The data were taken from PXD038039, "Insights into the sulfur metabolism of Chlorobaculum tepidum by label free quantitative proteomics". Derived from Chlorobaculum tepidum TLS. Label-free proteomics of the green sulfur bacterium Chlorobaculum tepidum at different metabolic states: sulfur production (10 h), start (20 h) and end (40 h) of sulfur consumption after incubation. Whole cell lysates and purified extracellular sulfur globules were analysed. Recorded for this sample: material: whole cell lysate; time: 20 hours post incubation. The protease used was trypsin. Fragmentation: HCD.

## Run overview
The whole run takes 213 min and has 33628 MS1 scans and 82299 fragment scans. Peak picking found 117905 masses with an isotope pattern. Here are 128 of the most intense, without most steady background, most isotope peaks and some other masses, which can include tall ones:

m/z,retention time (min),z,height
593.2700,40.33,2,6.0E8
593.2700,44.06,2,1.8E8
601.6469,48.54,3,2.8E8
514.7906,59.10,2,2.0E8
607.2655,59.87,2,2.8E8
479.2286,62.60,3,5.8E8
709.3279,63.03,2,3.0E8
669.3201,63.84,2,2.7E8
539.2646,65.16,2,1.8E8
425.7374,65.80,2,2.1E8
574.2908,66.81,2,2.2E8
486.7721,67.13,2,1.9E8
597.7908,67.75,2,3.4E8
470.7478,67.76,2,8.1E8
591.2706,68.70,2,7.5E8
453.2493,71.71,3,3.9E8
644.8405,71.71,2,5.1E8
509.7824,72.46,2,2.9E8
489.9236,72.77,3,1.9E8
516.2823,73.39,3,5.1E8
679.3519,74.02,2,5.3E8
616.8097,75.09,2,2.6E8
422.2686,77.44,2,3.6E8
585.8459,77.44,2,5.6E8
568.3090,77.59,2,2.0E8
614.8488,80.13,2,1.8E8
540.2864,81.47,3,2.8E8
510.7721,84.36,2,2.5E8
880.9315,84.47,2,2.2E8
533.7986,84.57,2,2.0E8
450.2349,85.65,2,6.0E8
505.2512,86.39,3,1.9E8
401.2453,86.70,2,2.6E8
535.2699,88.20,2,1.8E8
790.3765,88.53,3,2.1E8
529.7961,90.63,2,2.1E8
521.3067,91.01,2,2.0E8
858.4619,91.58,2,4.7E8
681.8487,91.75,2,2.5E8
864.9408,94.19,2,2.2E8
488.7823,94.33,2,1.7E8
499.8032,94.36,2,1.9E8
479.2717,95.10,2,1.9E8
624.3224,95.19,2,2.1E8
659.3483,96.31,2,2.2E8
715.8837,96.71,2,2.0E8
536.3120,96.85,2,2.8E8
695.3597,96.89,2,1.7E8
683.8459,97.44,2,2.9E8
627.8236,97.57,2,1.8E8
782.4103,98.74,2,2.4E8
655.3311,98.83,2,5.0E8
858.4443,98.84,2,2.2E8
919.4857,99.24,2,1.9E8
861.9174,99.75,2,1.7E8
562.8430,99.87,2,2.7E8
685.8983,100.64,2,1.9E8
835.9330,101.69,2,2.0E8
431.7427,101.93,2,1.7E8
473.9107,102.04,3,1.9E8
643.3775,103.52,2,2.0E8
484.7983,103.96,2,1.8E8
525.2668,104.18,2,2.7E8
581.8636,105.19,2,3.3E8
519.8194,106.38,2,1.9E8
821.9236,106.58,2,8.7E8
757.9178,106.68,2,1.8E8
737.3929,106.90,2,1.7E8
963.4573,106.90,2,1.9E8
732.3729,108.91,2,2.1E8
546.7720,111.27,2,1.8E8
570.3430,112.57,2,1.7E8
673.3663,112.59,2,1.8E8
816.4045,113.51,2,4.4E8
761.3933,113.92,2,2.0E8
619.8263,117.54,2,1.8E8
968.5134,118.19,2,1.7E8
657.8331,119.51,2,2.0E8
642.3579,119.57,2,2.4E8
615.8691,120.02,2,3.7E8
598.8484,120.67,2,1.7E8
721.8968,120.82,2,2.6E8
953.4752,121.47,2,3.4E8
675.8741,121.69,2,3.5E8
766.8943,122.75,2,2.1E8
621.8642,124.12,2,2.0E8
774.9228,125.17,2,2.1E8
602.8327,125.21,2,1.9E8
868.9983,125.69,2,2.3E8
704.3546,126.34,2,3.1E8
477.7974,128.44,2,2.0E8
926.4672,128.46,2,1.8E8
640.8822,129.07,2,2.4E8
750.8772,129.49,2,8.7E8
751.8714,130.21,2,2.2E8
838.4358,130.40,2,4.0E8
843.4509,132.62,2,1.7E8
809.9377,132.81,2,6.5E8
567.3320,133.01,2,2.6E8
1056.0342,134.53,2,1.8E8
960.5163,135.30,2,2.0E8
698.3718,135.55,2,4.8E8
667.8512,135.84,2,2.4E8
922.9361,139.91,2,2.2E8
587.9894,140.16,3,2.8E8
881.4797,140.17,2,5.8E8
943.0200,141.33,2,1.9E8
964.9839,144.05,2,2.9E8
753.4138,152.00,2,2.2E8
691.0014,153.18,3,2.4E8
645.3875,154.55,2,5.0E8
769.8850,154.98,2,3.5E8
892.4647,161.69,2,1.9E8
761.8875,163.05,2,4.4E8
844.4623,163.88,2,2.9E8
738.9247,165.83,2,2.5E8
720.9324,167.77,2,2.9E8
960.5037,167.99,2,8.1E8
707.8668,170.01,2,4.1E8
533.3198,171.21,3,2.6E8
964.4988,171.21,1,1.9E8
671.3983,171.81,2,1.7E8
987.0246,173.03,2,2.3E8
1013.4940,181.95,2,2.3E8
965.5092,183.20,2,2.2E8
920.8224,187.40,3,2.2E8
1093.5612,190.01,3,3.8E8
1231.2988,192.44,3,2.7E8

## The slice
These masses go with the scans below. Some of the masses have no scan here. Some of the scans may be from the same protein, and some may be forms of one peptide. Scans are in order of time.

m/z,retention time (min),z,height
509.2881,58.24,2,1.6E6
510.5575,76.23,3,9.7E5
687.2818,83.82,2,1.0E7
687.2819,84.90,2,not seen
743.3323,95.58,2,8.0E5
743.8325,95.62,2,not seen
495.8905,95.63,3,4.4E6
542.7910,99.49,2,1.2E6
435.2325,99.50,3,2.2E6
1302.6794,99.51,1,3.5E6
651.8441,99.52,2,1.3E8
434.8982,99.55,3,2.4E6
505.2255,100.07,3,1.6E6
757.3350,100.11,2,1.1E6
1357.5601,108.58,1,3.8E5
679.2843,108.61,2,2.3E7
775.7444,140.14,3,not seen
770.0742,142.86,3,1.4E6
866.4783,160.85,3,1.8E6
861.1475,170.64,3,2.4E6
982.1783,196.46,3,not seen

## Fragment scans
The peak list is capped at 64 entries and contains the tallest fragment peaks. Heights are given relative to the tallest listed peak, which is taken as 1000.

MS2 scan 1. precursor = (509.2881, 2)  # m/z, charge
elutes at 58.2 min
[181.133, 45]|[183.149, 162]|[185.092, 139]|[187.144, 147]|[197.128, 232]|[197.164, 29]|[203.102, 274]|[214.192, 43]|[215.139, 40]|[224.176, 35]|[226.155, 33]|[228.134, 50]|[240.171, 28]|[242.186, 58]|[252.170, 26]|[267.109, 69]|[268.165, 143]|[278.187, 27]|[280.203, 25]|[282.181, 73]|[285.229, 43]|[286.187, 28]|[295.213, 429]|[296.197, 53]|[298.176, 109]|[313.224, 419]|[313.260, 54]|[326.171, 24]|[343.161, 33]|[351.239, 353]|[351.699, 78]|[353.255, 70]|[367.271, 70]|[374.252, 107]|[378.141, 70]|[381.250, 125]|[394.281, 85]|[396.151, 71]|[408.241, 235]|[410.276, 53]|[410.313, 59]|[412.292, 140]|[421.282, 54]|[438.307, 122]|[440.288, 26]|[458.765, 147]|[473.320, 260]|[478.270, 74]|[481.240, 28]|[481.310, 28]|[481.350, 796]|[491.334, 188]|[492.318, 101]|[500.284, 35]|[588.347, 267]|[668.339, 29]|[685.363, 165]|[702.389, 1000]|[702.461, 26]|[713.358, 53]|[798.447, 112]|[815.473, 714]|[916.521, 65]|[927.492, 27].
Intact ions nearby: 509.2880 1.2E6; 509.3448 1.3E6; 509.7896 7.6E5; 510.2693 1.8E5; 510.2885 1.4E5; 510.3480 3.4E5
Proposed sequence: TTINDVAKR
Certainty: 99%
Fragment annotation: 702.389 is y6; 815.473 is y7; 203.102 is b2; 588.347 is y5; 473.320 is y4; 408.241 is y7²⁺; 197.128 is TI-H2O internal; 685.363 is y6-NH3; 458.765 is y8²⁺; 187.144 is TI-CO internal; 185.092 is b2-H2O; 798.447 is y7-NH3; 298.176 is b3-H2O; 374.252 is y3; 351.699 is y6²⁺; 916.521 is y8; 228.134 is IN internal; 215.139 is TI internal; 500.284 is precursor-H2O²⁺; 343.161 is IND internal; 286.187 is y2-NH3

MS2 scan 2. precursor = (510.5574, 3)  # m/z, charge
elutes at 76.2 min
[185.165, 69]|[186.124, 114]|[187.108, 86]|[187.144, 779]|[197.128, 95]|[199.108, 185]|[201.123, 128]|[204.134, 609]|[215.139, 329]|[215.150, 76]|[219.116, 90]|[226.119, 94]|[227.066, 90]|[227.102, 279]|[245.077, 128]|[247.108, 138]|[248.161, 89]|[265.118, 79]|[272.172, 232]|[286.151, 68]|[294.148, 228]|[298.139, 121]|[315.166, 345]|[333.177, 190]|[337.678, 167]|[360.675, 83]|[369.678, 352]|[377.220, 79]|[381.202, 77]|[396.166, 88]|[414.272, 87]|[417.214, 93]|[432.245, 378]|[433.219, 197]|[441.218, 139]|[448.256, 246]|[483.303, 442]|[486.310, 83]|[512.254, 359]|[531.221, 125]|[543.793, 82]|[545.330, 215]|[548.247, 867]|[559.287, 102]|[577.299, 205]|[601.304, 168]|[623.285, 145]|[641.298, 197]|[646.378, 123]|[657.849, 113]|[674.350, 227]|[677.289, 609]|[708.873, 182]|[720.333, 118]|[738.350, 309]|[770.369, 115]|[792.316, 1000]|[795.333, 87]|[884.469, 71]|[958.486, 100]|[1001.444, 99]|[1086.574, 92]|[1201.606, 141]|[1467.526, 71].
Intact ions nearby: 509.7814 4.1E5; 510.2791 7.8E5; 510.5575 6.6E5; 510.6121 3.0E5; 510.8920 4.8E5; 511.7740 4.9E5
Proposed sequence: REFDEDPEAFM[Oxidation]K
Certainty: 99%
Fragment annotation: 792.316 is b6; 548.247 is b4; 677.289 is b5; 512.254 is y4; 369.678 is y6²⁺; 738.350 is y6; 448.256 is y4-CH4SO; 294.148 is y2; 674.350 is y6-CH4SO; 577.299 is y5-CH4SO; 641.298 is y5; 433.219 is b3; 337.678 is y6-CH4SO²⁺; 623.285 is y5-H2O; 441.218 is y3; 531.221 is b4-NH3; 298.139 is PEA internal; 720.333 is y6-H2O; 360.675 is y6-H2O²⁺; 377.220 is y3-CH4SO; 286.151 is b2

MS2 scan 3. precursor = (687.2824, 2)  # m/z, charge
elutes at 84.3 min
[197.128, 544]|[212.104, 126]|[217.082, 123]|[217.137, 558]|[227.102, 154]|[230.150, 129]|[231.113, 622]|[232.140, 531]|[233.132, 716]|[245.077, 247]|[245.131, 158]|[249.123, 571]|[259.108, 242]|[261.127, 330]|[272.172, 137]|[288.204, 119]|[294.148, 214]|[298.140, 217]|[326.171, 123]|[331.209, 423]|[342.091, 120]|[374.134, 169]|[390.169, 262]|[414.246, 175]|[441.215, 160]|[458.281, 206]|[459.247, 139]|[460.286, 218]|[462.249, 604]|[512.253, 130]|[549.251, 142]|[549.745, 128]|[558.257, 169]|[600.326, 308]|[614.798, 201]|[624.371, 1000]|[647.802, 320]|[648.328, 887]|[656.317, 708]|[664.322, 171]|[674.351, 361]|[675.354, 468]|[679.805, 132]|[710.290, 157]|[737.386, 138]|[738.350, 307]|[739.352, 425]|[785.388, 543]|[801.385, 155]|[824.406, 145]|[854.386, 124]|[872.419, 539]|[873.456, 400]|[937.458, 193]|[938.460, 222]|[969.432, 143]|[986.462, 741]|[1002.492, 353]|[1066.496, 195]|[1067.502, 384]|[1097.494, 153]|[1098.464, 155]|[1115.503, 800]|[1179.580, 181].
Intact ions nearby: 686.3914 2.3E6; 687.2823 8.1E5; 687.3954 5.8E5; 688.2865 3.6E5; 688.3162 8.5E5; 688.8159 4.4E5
Against scan 2, the neutral mass is about 156.10 Da lighter. Shared peaks include scan 2's y2, y3, y4 and y6.
Proposed sequence: EFDEDPEAFM[Oxidation]K
Certainty: 90%
Fragment annotation: 249.123 is a2; 674.351 is y6-CH4SO; 738.350 is y6; 259.108 is b2-H2O; 294.148 is y2; 374.134 is b3-H2O; 441.215 is y3; 512.253 is y4; 230.150 is y2-CH4SO

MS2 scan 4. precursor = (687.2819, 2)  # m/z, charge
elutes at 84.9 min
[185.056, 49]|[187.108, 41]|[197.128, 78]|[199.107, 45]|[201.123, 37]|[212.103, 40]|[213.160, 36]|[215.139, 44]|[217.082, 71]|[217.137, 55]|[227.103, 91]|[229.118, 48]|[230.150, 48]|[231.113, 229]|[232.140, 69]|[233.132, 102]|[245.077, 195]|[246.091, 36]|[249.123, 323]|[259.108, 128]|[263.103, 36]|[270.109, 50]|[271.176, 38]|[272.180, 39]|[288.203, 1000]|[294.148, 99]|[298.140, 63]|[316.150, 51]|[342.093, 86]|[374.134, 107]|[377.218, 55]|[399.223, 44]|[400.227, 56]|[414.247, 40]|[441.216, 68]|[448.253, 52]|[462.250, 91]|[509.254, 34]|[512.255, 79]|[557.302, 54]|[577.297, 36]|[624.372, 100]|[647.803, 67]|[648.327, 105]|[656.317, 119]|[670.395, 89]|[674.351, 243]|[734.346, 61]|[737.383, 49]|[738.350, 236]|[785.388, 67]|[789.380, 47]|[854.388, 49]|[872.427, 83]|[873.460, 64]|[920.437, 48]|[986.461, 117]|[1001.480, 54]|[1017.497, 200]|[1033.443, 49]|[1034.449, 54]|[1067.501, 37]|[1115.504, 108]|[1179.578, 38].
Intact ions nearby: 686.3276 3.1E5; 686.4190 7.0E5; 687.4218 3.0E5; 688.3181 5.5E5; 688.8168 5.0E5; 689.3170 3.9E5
Same precursor as scan 3. Recurring here: that scan's y2, y3, y4 and y6.
Proposed sequence: EFDEDPEAFM[Oxidation]K
Certainty: 90%
Fragment annotation: 249.123 is a2; 674.351 is y6-CH4SO; 738.350 is y6; 259.108 is b2-H2O; 374.134 is b3-H2O; 294.148 is y2; 512.255 is y4; 441.216 is y3; 377.218 is y3-CH4SO; 1034.449 is y9-CH4SO 13C; 448.253 is y4-CH4SO; 1033.443 is y9-CH4SO; 230.150 is y2-CH4SO; 789.380 is y7-CH4SO; 577.297 is y5-CH4SO

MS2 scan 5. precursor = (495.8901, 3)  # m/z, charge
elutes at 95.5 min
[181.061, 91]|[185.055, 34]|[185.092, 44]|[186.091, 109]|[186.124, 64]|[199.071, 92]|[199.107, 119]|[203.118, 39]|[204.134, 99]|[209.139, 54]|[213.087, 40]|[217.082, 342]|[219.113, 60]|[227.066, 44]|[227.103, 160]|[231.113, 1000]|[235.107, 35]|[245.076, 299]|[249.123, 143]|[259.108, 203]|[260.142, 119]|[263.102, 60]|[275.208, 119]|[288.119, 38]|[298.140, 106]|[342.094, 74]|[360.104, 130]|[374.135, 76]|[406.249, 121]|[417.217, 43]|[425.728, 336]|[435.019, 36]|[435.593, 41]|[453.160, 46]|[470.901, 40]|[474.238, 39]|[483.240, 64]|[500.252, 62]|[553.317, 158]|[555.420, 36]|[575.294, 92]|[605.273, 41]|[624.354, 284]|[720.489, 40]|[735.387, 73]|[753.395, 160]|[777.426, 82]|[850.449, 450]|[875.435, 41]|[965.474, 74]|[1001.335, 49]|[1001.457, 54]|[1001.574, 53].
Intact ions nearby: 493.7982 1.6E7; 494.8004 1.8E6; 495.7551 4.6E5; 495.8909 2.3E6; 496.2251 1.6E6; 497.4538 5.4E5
Compared with scan 3, the neutral mass is about 112.10 Da heavier. Moved by the same mass: scan 3's y2 to 406.249 (y3 here), y3 to 553.317 (y4 here), y4 to 624.354 (y5 here), y6 to 850.449 (y7 here).
Proposed sequence: EFDEDPEAFMKK
Certainty: 99%
Fragment annotation: 850.449 is y7; 425.728 is y7²⁺; 624.354 is y5; 259.108 is b2-H2O; 753.395 is y6; 553.317 is y4; 249.123 is a2; 360.104 is DED internal; 406.249 is y3; 275.208 is y2; 298.140 is PEA internal; 374.135 is b3-H2O; 342.094 is DED-H2O internal; 965.474 is y8; 735.387 is y6-H2O; 483.240 is y8²⁺; 417.217 is y7-NH3²⁺; 605.273 is y10²⁺; 474.238 is y8-H2O²⁺

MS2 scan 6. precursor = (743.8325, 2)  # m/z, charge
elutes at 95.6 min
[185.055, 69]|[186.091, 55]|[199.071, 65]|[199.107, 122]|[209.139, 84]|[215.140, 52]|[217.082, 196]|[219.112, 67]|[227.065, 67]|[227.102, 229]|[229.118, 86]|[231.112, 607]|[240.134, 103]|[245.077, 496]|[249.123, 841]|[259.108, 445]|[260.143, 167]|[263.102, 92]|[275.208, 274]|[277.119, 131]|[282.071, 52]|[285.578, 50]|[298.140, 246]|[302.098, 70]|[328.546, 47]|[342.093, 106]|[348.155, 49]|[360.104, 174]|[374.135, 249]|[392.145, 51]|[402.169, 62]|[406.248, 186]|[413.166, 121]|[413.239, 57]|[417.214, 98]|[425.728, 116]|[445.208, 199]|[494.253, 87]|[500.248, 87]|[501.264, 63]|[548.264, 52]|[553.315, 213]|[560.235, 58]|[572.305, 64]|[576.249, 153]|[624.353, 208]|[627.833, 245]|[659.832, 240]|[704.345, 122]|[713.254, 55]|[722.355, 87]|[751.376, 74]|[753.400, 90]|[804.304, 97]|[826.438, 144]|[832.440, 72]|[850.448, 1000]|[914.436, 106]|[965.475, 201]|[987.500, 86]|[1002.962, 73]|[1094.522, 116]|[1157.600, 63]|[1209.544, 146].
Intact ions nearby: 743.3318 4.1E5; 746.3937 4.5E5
Proposed sequence: EFDEDPEAFMKK with an M+1 precursor
Certainty: 99%
Fragment annotation: 850.448 is y7; 249.123 is a2; 245.077 is DE internal; 259.108 is b2-H2O; 275.208 is y2; 374.135 is b3-H2O; 298.140 is PEA internal; 227.102 is PE internal; 553.315 is y4; 624.353 is y5; 965.475 is y8; 445.208 is PEAF internal; 217.082 is DE-CO internal; 406.248 is y3; 360.104 is DED internal; 260.143 is MK internal; 576.249 is PEAFM internal; 1209.544 is y10; 277.119 is b2; 199.107 is PE-CO internal; 704.345 is PEAFMK internal; 413.166 is DPEA internal; 425.728 is y7²⁺; 1094.522 is y9; 342.093 is DED-H2O internal; 417.214 is y7-NH3²⁺; 263.102 is FD internal; 753.400 is y6; 832.440 is y7-H2O; 227.065 is DE-H2O internal; 219.112 is AF internal; 392.145 is b3; 348.155 is EAF internal

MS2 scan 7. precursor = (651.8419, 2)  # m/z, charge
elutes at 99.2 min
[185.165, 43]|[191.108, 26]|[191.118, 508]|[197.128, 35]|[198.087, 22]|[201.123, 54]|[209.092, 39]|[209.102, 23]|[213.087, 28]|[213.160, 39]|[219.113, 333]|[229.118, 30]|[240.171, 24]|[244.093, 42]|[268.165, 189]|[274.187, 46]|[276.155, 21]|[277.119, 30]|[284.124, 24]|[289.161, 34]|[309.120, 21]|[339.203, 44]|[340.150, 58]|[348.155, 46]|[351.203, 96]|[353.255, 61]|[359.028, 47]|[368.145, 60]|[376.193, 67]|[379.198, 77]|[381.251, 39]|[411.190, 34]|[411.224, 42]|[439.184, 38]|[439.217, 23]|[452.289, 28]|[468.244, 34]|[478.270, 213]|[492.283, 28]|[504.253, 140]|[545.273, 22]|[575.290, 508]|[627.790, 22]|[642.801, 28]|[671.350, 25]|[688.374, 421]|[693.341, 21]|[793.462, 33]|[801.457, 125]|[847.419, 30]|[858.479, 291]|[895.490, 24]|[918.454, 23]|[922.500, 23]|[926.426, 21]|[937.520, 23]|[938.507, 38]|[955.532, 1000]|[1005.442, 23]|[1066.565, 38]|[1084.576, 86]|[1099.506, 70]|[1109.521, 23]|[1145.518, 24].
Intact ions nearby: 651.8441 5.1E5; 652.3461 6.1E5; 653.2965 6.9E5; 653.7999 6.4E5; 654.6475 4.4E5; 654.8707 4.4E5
Proposed sequence: AFEPGLLAQSNR
Certainty: 99%
Fragment annotation: 955.532 is y9; 191.118 is a2; 575.290 is y5; 688.374 is y6; 219.113 is b2; 858.479 is y8; 478.270 is y9²⁺; 268.165 is PGL internal; 504.253 is y4; 801.457 is y7; 1084.576 is y10; 376.193 is y3; 348.155 is b3; 381.251 is PGLL internal; 938.507 is y9-NH3; 1066.565 is y10-H2O; 289.161 is y2; 277.119 is FE internal; 452.289 is PGLLA internal; 671.350 is y6-NH3; 284.124 is EPG internal; 937.520 is y9-H2O

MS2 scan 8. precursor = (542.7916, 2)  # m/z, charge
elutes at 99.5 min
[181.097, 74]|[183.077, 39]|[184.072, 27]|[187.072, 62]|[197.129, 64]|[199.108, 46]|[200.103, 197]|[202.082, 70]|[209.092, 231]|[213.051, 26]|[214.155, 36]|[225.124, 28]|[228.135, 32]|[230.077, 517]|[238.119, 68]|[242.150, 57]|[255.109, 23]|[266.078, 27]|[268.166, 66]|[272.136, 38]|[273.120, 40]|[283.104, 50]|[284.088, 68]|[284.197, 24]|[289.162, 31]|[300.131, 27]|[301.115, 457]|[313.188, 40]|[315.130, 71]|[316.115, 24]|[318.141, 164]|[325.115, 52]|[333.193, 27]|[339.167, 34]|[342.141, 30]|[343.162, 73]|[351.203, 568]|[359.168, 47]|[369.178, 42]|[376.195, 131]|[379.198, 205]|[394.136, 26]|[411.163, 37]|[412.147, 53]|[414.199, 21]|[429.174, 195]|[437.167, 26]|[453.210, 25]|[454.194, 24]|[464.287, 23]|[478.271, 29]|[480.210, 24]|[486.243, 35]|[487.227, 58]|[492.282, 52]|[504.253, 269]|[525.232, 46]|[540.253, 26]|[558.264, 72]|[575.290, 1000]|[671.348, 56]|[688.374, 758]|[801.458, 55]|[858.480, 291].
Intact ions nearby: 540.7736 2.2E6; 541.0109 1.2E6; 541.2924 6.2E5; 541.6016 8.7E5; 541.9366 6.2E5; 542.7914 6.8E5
Relative to scan 7, this peptide measures about 218.10 Da lighter. The two peak together, so the shorter may have broken off the longer in the ion source. Shared peaks include scan 7's y2, y3, y4, y5, y6, y7, y8 and y9²⁺.
Proposed sequence: EPGLLAQSNR
Certainty: 99%
Fragment annotation: 575.290 is y5; 688.374 is y6; 858.480 is y8; 504.253 is y4; 209.092 is b2-H2O; 379.198 is b4-H2O; 200.103 is AQ internal; 376.195 is y3; 558.264 is y5-NH3; 202.082 is SN internal; 268.166 is PGL internal; 487.227 is y4-NH3; 671.348 is y6-NH3; 801.458 is y7; 492.282 is b5-H2O; 359.168 is y3-NH3; 199.108 is a2; 313.188 is LAQ internal; 272.136 is y2-NH3; 486.243 is y4-H2O; 289.162 is y2; 478.271 is y9²⁺; 184.072 is SN-H2O internal; 284.197 is GLL internal

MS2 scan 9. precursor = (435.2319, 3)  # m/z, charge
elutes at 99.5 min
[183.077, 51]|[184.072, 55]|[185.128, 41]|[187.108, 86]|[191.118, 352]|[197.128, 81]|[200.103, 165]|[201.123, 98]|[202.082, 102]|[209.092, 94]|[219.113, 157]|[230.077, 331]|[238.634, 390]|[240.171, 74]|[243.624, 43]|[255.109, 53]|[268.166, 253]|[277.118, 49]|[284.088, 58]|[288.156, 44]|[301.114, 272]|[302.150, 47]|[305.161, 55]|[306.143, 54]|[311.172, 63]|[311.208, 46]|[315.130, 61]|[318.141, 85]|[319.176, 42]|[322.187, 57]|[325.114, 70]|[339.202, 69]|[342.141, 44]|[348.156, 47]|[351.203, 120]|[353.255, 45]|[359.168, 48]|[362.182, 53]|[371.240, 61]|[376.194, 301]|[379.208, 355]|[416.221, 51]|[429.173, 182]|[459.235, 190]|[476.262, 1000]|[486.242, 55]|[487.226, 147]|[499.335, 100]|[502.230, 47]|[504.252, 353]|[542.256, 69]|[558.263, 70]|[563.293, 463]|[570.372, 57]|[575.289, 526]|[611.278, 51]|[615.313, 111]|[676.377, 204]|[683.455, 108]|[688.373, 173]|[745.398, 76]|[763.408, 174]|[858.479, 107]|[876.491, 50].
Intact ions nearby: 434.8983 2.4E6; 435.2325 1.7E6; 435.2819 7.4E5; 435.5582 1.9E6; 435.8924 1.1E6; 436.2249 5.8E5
Proposed sequence: AFEPGLLAQSNR with an M+1 precursor
Certainty: 99%
Fragment annotation: 575.289 is y5; 504.252 is y4; 191.118 is a2; 376.194 is y3; 268.166 is PGL internal; 688.373 is y6; 219.113 is b2; 487.226 is y4-NH3; 615.313 is b6; 858.479 is y8; 558.263 is y5-NH3; 486.242 is y4-H2O; 359.168 is y3-NH3; 502.230 is b5; 348.156 is b3; 243.624 is y4-H2O²⁺

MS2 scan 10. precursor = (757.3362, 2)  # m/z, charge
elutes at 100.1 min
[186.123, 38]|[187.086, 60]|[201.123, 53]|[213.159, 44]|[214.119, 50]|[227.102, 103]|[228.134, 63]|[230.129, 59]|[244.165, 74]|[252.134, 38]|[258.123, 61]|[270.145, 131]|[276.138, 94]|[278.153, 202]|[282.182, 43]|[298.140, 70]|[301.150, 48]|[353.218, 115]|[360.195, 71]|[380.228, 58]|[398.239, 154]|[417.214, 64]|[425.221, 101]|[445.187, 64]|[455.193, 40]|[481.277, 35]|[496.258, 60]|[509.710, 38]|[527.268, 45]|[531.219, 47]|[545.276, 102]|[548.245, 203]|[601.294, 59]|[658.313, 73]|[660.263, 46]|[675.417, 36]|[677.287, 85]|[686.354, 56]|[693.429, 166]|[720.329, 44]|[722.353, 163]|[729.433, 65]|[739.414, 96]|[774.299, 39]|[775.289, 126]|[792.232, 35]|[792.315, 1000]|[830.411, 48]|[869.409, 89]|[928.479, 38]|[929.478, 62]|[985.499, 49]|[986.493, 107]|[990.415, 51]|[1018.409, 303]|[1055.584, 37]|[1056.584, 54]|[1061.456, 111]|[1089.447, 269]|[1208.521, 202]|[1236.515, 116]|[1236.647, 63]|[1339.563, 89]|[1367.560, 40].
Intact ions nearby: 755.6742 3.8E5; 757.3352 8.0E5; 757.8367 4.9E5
Relative to scan 2, this peptide measures about 15.99 Da lighter. Shared peaks include that scan's b4, b5 and b6. Shifted by that mass: that scan's y2 to 278.153, y3 to 425.221, y4 to 496.258, y6 to 722.353.
Proposed sequence: REFDEDPEAFMK
Certainty: 99%
Fragment annotation: 792.315 is b6; 1018.409 is b8; 1089.447 is b9; 548.245 is b4; 1208.521 is a10; 278.153 is y2; 722.353 is y6; 775.289 is b6-NH3; 1236.515 is b10; 1061.456 is a9; 227.102 is PE internal; 425.221 is y3; 1339.563 is a11; 677.287 is b5; 298.140 is PEA internal; 445.187 is b7²⁺; 496.258 is y4; 990.415 is a8; 531.219 is b4-NH3; 660.263 is b5-NH3; 1367.560 is b11; 774.299 is b6-H2O; 509.710 is b8²⁺

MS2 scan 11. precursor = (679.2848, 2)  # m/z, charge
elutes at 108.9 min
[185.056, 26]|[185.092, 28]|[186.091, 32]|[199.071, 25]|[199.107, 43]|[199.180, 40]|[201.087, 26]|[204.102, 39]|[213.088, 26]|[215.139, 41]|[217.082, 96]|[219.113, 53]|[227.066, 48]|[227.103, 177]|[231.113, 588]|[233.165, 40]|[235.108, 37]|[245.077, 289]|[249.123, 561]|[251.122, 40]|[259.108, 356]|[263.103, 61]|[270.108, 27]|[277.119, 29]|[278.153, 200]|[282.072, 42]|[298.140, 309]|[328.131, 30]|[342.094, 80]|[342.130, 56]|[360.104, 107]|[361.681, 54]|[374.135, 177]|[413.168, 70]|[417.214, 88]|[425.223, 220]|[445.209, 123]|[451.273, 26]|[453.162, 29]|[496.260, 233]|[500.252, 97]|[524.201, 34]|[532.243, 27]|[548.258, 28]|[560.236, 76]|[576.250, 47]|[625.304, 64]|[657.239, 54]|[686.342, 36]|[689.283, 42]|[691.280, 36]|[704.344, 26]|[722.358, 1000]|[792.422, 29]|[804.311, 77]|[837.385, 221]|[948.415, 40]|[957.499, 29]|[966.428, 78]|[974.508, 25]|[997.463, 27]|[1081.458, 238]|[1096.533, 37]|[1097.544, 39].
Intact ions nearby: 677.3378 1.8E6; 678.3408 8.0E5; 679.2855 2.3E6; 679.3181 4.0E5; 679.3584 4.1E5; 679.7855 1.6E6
Relative to scan 4, the neutral mass is about 15.99 Da lighter. Shifted by that mass: that scan's y2 to 278.153, y3 to 425.223, y4 to 496.260, y6 to 722.358.
Proposed sequence: EFDEDPEAFMK
Certainty: 99%
Fragment annotation: 722.358 is y6; 249.123 is a2; 259.108 is b2-H2O; 298.140 is PEA internal; 245.077 is DE internal; 1081.458 is y9; 496.260 is y4; 837.385 is y7; 425.223 is y3; 278.153 is y2; 374.135 is b3-H2O; 227.103 is PE internal; 445.209 is PEAF internal; 360.104 is DED internal; 217.082 is DE-CO internal; 342.094 is DED-H2O internal; 966.428 is y8; 413.168 is DPEA internal; 625.304 is y5; 263.103 is FD internal; 342.130 is EDP internal; 361.681 is y6²⁺; 219.113 is AF internal; 227.066 is DE-H2O internal; 576.250 is PEAFM internal; 199.107 is PE-CO internal; 948.415 is y8-H2O; 235.108 is FD-CO internal; 277.119 is b2; 185.092 is DP-CO internal; 213.088 is DP internal; 704.344 is y6-H2O; 201.087 is EA internal

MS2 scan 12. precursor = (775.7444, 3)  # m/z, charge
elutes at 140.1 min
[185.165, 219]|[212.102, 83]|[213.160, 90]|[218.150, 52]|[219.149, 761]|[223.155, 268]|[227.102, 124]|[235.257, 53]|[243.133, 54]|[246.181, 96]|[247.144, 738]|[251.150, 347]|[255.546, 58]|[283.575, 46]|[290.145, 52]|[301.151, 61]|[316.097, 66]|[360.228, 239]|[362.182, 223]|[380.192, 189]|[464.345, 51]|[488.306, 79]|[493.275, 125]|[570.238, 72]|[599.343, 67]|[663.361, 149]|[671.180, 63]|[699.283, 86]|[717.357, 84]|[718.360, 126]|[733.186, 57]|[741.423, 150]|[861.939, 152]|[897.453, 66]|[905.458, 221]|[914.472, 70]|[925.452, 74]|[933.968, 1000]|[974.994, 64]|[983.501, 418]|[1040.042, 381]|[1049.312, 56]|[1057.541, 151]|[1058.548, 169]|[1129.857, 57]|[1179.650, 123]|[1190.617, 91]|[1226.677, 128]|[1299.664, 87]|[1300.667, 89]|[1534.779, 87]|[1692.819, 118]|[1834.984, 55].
Proposed sequence: FVLVGSGNPEEGELRPQLLDR
Certainty: 90%
Fragment annotation: 933.968 is y17²⁺; 219.149 is a2; 247.144 is b2; 983.501 is y18²⁺; 1040.042 is y19²⁺; 360.228 is b3; 905.458 is b17²⁺; 185.165 is VL-CO internal; 861.939 is y15²⁺; 741.423 is y6; 663.361 is y11²⁺; 227.102 is PE internal; 1179.650 is y10-NH3; 213.160 is VL internal; 1534.779 is y13-NH3; 212.102 is NP internal; 925.452 is y17-NH3²⁺; 974.994 is y18-NH3²⁺; 301.151 is VGSG internal; 243.133 is EL internal; 290.145 is y2
Looks chimeric with: HLELPELDDELVK (2+), giving 246.181 is y2; 251.150 is b2; 380.192 is b3; 488.306 is y4; 493.275 is b4; 718.360 is y6; 1057.541 is y9; 1299.664 is y11

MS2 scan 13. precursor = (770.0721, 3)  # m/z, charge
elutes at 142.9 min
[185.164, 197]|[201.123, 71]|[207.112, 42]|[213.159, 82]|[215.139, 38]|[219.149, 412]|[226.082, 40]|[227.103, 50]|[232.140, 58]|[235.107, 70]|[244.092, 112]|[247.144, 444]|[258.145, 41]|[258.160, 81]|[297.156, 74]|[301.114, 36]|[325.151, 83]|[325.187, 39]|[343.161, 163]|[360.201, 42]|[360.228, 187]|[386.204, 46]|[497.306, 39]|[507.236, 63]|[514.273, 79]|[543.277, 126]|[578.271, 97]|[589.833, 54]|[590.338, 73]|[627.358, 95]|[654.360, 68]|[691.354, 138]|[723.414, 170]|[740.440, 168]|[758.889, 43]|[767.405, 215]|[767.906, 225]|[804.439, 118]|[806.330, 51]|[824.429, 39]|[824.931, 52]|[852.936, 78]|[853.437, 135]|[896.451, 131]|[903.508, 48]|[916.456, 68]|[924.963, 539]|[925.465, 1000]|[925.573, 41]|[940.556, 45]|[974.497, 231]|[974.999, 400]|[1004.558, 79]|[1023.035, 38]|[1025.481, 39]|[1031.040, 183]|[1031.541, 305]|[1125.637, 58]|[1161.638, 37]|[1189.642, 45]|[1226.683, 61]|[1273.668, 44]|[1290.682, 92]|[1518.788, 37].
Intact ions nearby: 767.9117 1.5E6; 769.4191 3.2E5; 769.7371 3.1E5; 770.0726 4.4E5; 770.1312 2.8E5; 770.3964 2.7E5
Proposed sequence: FVLVGSGNPEEGELRPQ[Ammonia-loss]LLDR
Certainty: 25%
Fragment annotation: 925.465 is y17²⁺; 247.144 is b2; 219.149 is a2; 974.999 is y18²⁺; 1031.541 is y19²⁺; 767.906 is y13²⁺; 360.228 is b3; 853.437 is y15²⁺; 627.358 is y5; 1290.682 is y11-H2O; 590.338 is y10²⁺; 916.456 is y17-H2O²⁺; 824.931 is y14²⁺; 386.204 is y3-NH3; 758.889 is y13-H2O²⁺; 497.306 is y8²⁺; 1023.035 is y19-NH3²⁺; 1161.638 is y10-H2O

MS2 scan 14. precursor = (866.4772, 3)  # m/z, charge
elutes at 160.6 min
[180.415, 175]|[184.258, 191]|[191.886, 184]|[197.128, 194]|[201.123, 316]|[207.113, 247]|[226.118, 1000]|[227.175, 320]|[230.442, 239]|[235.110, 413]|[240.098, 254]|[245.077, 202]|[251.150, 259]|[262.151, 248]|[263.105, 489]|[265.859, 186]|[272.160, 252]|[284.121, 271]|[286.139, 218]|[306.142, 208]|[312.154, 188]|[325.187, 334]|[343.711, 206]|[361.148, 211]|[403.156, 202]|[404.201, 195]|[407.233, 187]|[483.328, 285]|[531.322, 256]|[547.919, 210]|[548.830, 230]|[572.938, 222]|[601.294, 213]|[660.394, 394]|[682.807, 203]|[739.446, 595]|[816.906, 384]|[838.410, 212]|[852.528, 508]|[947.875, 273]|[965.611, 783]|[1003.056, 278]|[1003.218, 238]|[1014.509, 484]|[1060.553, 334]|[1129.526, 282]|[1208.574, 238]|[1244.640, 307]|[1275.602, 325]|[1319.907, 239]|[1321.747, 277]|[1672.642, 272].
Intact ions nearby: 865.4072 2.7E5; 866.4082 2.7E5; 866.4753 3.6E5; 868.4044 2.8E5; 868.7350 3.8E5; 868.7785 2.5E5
Proposed sequence: KIVAAQQLLPQVTM[Oxidation]DDAVLTDIAK
Certainty: 90%
Fragment annotation: 965.611 is b9; 739.446 is b7; 852.528 is b8; 660.394 is y6; 816.906 is y15²⁺; 325.187 is PQV internal; 1060.553 is y10; 201.123 is y2-NH3; 1244.640 is y12-CH4SO; 483.328 is b5; 286.139 is DAV internal

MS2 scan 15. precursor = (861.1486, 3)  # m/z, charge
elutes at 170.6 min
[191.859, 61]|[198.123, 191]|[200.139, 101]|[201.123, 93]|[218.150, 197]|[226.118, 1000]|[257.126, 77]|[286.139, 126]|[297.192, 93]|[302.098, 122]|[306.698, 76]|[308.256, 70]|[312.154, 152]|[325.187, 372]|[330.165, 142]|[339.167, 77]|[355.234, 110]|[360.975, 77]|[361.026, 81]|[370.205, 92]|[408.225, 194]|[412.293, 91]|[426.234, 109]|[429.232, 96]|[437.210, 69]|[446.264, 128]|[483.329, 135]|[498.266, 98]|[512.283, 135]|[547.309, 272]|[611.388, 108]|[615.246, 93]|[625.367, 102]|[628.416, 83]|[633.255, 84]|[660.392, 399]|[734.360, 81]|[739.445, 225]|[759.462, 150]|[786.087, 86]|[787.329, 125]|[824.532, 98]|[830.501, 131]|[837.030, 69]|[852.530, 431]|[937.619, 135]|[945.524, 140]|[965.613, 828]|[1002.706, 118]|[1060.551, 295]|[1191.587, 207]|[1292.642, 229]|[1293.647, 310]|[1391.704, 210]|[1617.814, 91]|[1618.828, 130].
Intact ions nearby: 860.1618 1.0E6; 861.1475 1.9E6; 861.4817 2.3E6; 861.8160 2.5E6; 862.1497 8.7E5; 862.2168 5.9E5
Against scan 14, this peptide measures about 15.99 Da lighter. The peaks in common include that scan's b5, b7, b8, b9, y6 and y10.
Proposed sequence: KIVAAQQLLPQVTMDDAVLTDIAK
Certainty: 99%
Fragment annotation: 226.118 is PQ internal; 965.613 is b9; 852.530 is b8; 660.392 is y6; 325.187 is PQV internal; 1293.647 is y12 13C; 1060.551 is y10; 547.309 is y5; 1292.642 is y12; 739.445 is b7; 1391.704 is y13; 1191.587 is y11; 218.150 is y2; 198.123 is PQ-CO internal; 312.154 is LTD-H2O internal; 759.462 is y7; 330.165 is LTD internal; 945.524 is y9; 483.329 is b5; 937.619 is a9; 830.501 is y8; 446.264 is y4; 286.139 is DAV internal; 302.098 is DDA internal; 355.234 is QLL internal; 426.234 is PQVT internal; 611.388 is b6; 200.139 is y2-H2O; 824.532 is a8; 429.232 is y4-NH3; 297.192 is b6-H2O²⁺; 201.123 is y2-NH3; 412.293 is b4; 257.126 is QQ internal

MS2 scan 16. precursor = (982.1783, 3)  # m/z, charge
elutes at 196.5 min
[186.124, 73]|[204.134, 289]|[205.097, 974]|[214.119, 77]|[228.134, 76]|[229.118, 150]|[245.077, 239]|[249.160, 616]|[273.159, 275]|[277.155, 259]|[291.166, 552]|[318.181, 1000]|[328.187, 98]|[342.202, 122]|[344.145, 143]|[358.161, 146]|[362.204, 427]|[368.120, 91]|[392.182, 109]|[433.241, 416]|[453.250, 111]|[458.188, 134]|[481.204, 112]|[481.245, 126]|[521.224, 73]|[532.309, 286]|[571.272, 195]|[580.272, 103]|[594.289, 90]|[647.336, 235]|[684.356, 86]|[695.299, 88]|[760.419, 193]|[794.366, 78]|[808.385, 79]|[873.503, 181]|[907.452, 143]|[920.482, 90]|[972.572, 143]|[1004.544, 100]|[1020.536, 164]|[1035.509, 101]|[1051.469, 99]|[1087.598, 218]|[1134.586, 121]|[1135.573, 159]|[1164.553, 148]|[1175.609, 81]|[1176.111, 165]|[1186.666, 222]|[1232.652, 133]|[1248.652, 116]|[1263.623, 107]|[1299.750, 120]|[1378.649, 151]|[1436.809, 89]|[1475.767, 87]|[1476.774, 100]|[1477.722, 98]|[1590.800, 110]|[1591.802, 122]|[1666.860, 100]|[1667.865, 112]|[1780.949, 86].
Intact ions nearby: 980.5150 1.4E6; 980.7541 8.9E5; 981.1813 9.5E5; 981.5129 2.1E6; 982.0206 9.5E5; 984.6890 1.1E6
Proposed sequence: GFLYIDEVN[Deamidated]LLDDHLVDVLLDVAASGK
Certainty: 90%
Fragment annotation: 318.181 is b3; 205.097 is b2; 249.160 is LY-CO internal; 291.166 is y3; 362.204 is y4; 433.241 is y5; 204.134 is y2; 532.309 is y6; 273.159 is y3-H2O; 277.155 is LY internal; 245.077 is DE internal; 647.336 is y7; 1186.666 is y12; 1087.598 is y11; 760.419 is y8; 873.503 is y9; 1176.111 is y22²⁺; 229.118 is ID internal; 358.161 is IDE internal; 344.145 is DEV internal; 972.572 is y10; 1232.652 is y23²⁺; 481.245 is b4; 342.202 is N[Deamidated]LL internal; 1299.750 is y13; 481.204 is LDDH internal; 1667.865 is y16 13C; 453.250 is a4; 392.182 is YID internal; 1666.860 is y16; 328.187 is VN[Deamidated]L internal; 368.120 is DDH internal; 1436.809 is y14; 186.124 is y2-H2O; 521.224 is YIDE internal

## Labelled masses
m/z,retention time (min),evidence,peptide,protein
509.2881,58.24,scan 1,TTINDVAKR,bchI
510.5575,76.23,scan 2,REFDEDPEAFM[Oxidation]K,bchI
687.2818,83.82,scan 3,EFDEDPEAFM[Oxidation]K,bchI
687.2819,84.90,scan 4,EFDEDPEAFM[Oxidation]K,bchI
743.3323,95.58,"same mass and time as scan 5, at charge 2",EFDEDPEAFMKK,bchI
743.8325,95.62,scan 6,EFDEDPEAFMKK with an M+1 precursor,bchI
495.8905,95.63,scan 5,EFDEDPEAFMKK,bchI
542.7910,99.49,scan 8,EPGLLAQSNR,bchI
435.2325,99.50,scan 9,AFEPGLLAQSNR with an M+1 precursor,bchI
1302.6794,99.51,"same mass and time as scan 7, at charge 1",AFEPGLLAQSNR,bchI
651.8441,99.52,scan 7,AFEPGLLAQSNR,bchI
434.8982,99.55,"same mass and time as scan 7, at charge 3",AFEPGLLAQSNR,bchI
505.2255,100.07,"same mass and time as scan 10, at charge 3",REFDEDPEAFMK,bchI
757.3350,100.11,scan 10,REFDEDPEAFMK,bchI
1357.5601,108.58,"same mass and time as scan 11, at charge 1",EFDEDPEAFMK,bchI
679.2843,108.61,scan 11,EFDEDPEAFMK,bchI
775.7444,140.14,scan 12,FVLVGSGNPEEGELRPQLLDR,bchI
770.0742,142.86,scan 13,FVLVGSGNPEEGELRPQ[Ammonia-loss]LLDR (only a guess),"bchI, if the peptide is right"
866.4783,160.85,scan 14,KIVAAQQLLPQVTM[Oxidation]DDAVLTDIAK,bchI
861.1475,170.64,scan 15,KIVAAQQLLPQVTMDDAVLTDIAK,bchI
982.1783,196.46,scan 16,GFLYIDEVN[Deamidated]LLDDHLVDVLLDVAASGK,bchI

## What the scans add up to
- Scans 1, 2, 3, 4, 5, 6, 7, 8, 9, 10, 11, 12, 14, 15 and 16: 9 peptides of Magnesium-chelatase 38 kDa subunit (bchI, Q93SW1). These scans cover residues 170-208, 224-244, 252-260, 268-280 and 291-314 of its 392 residues. Scan 13 may belong here too.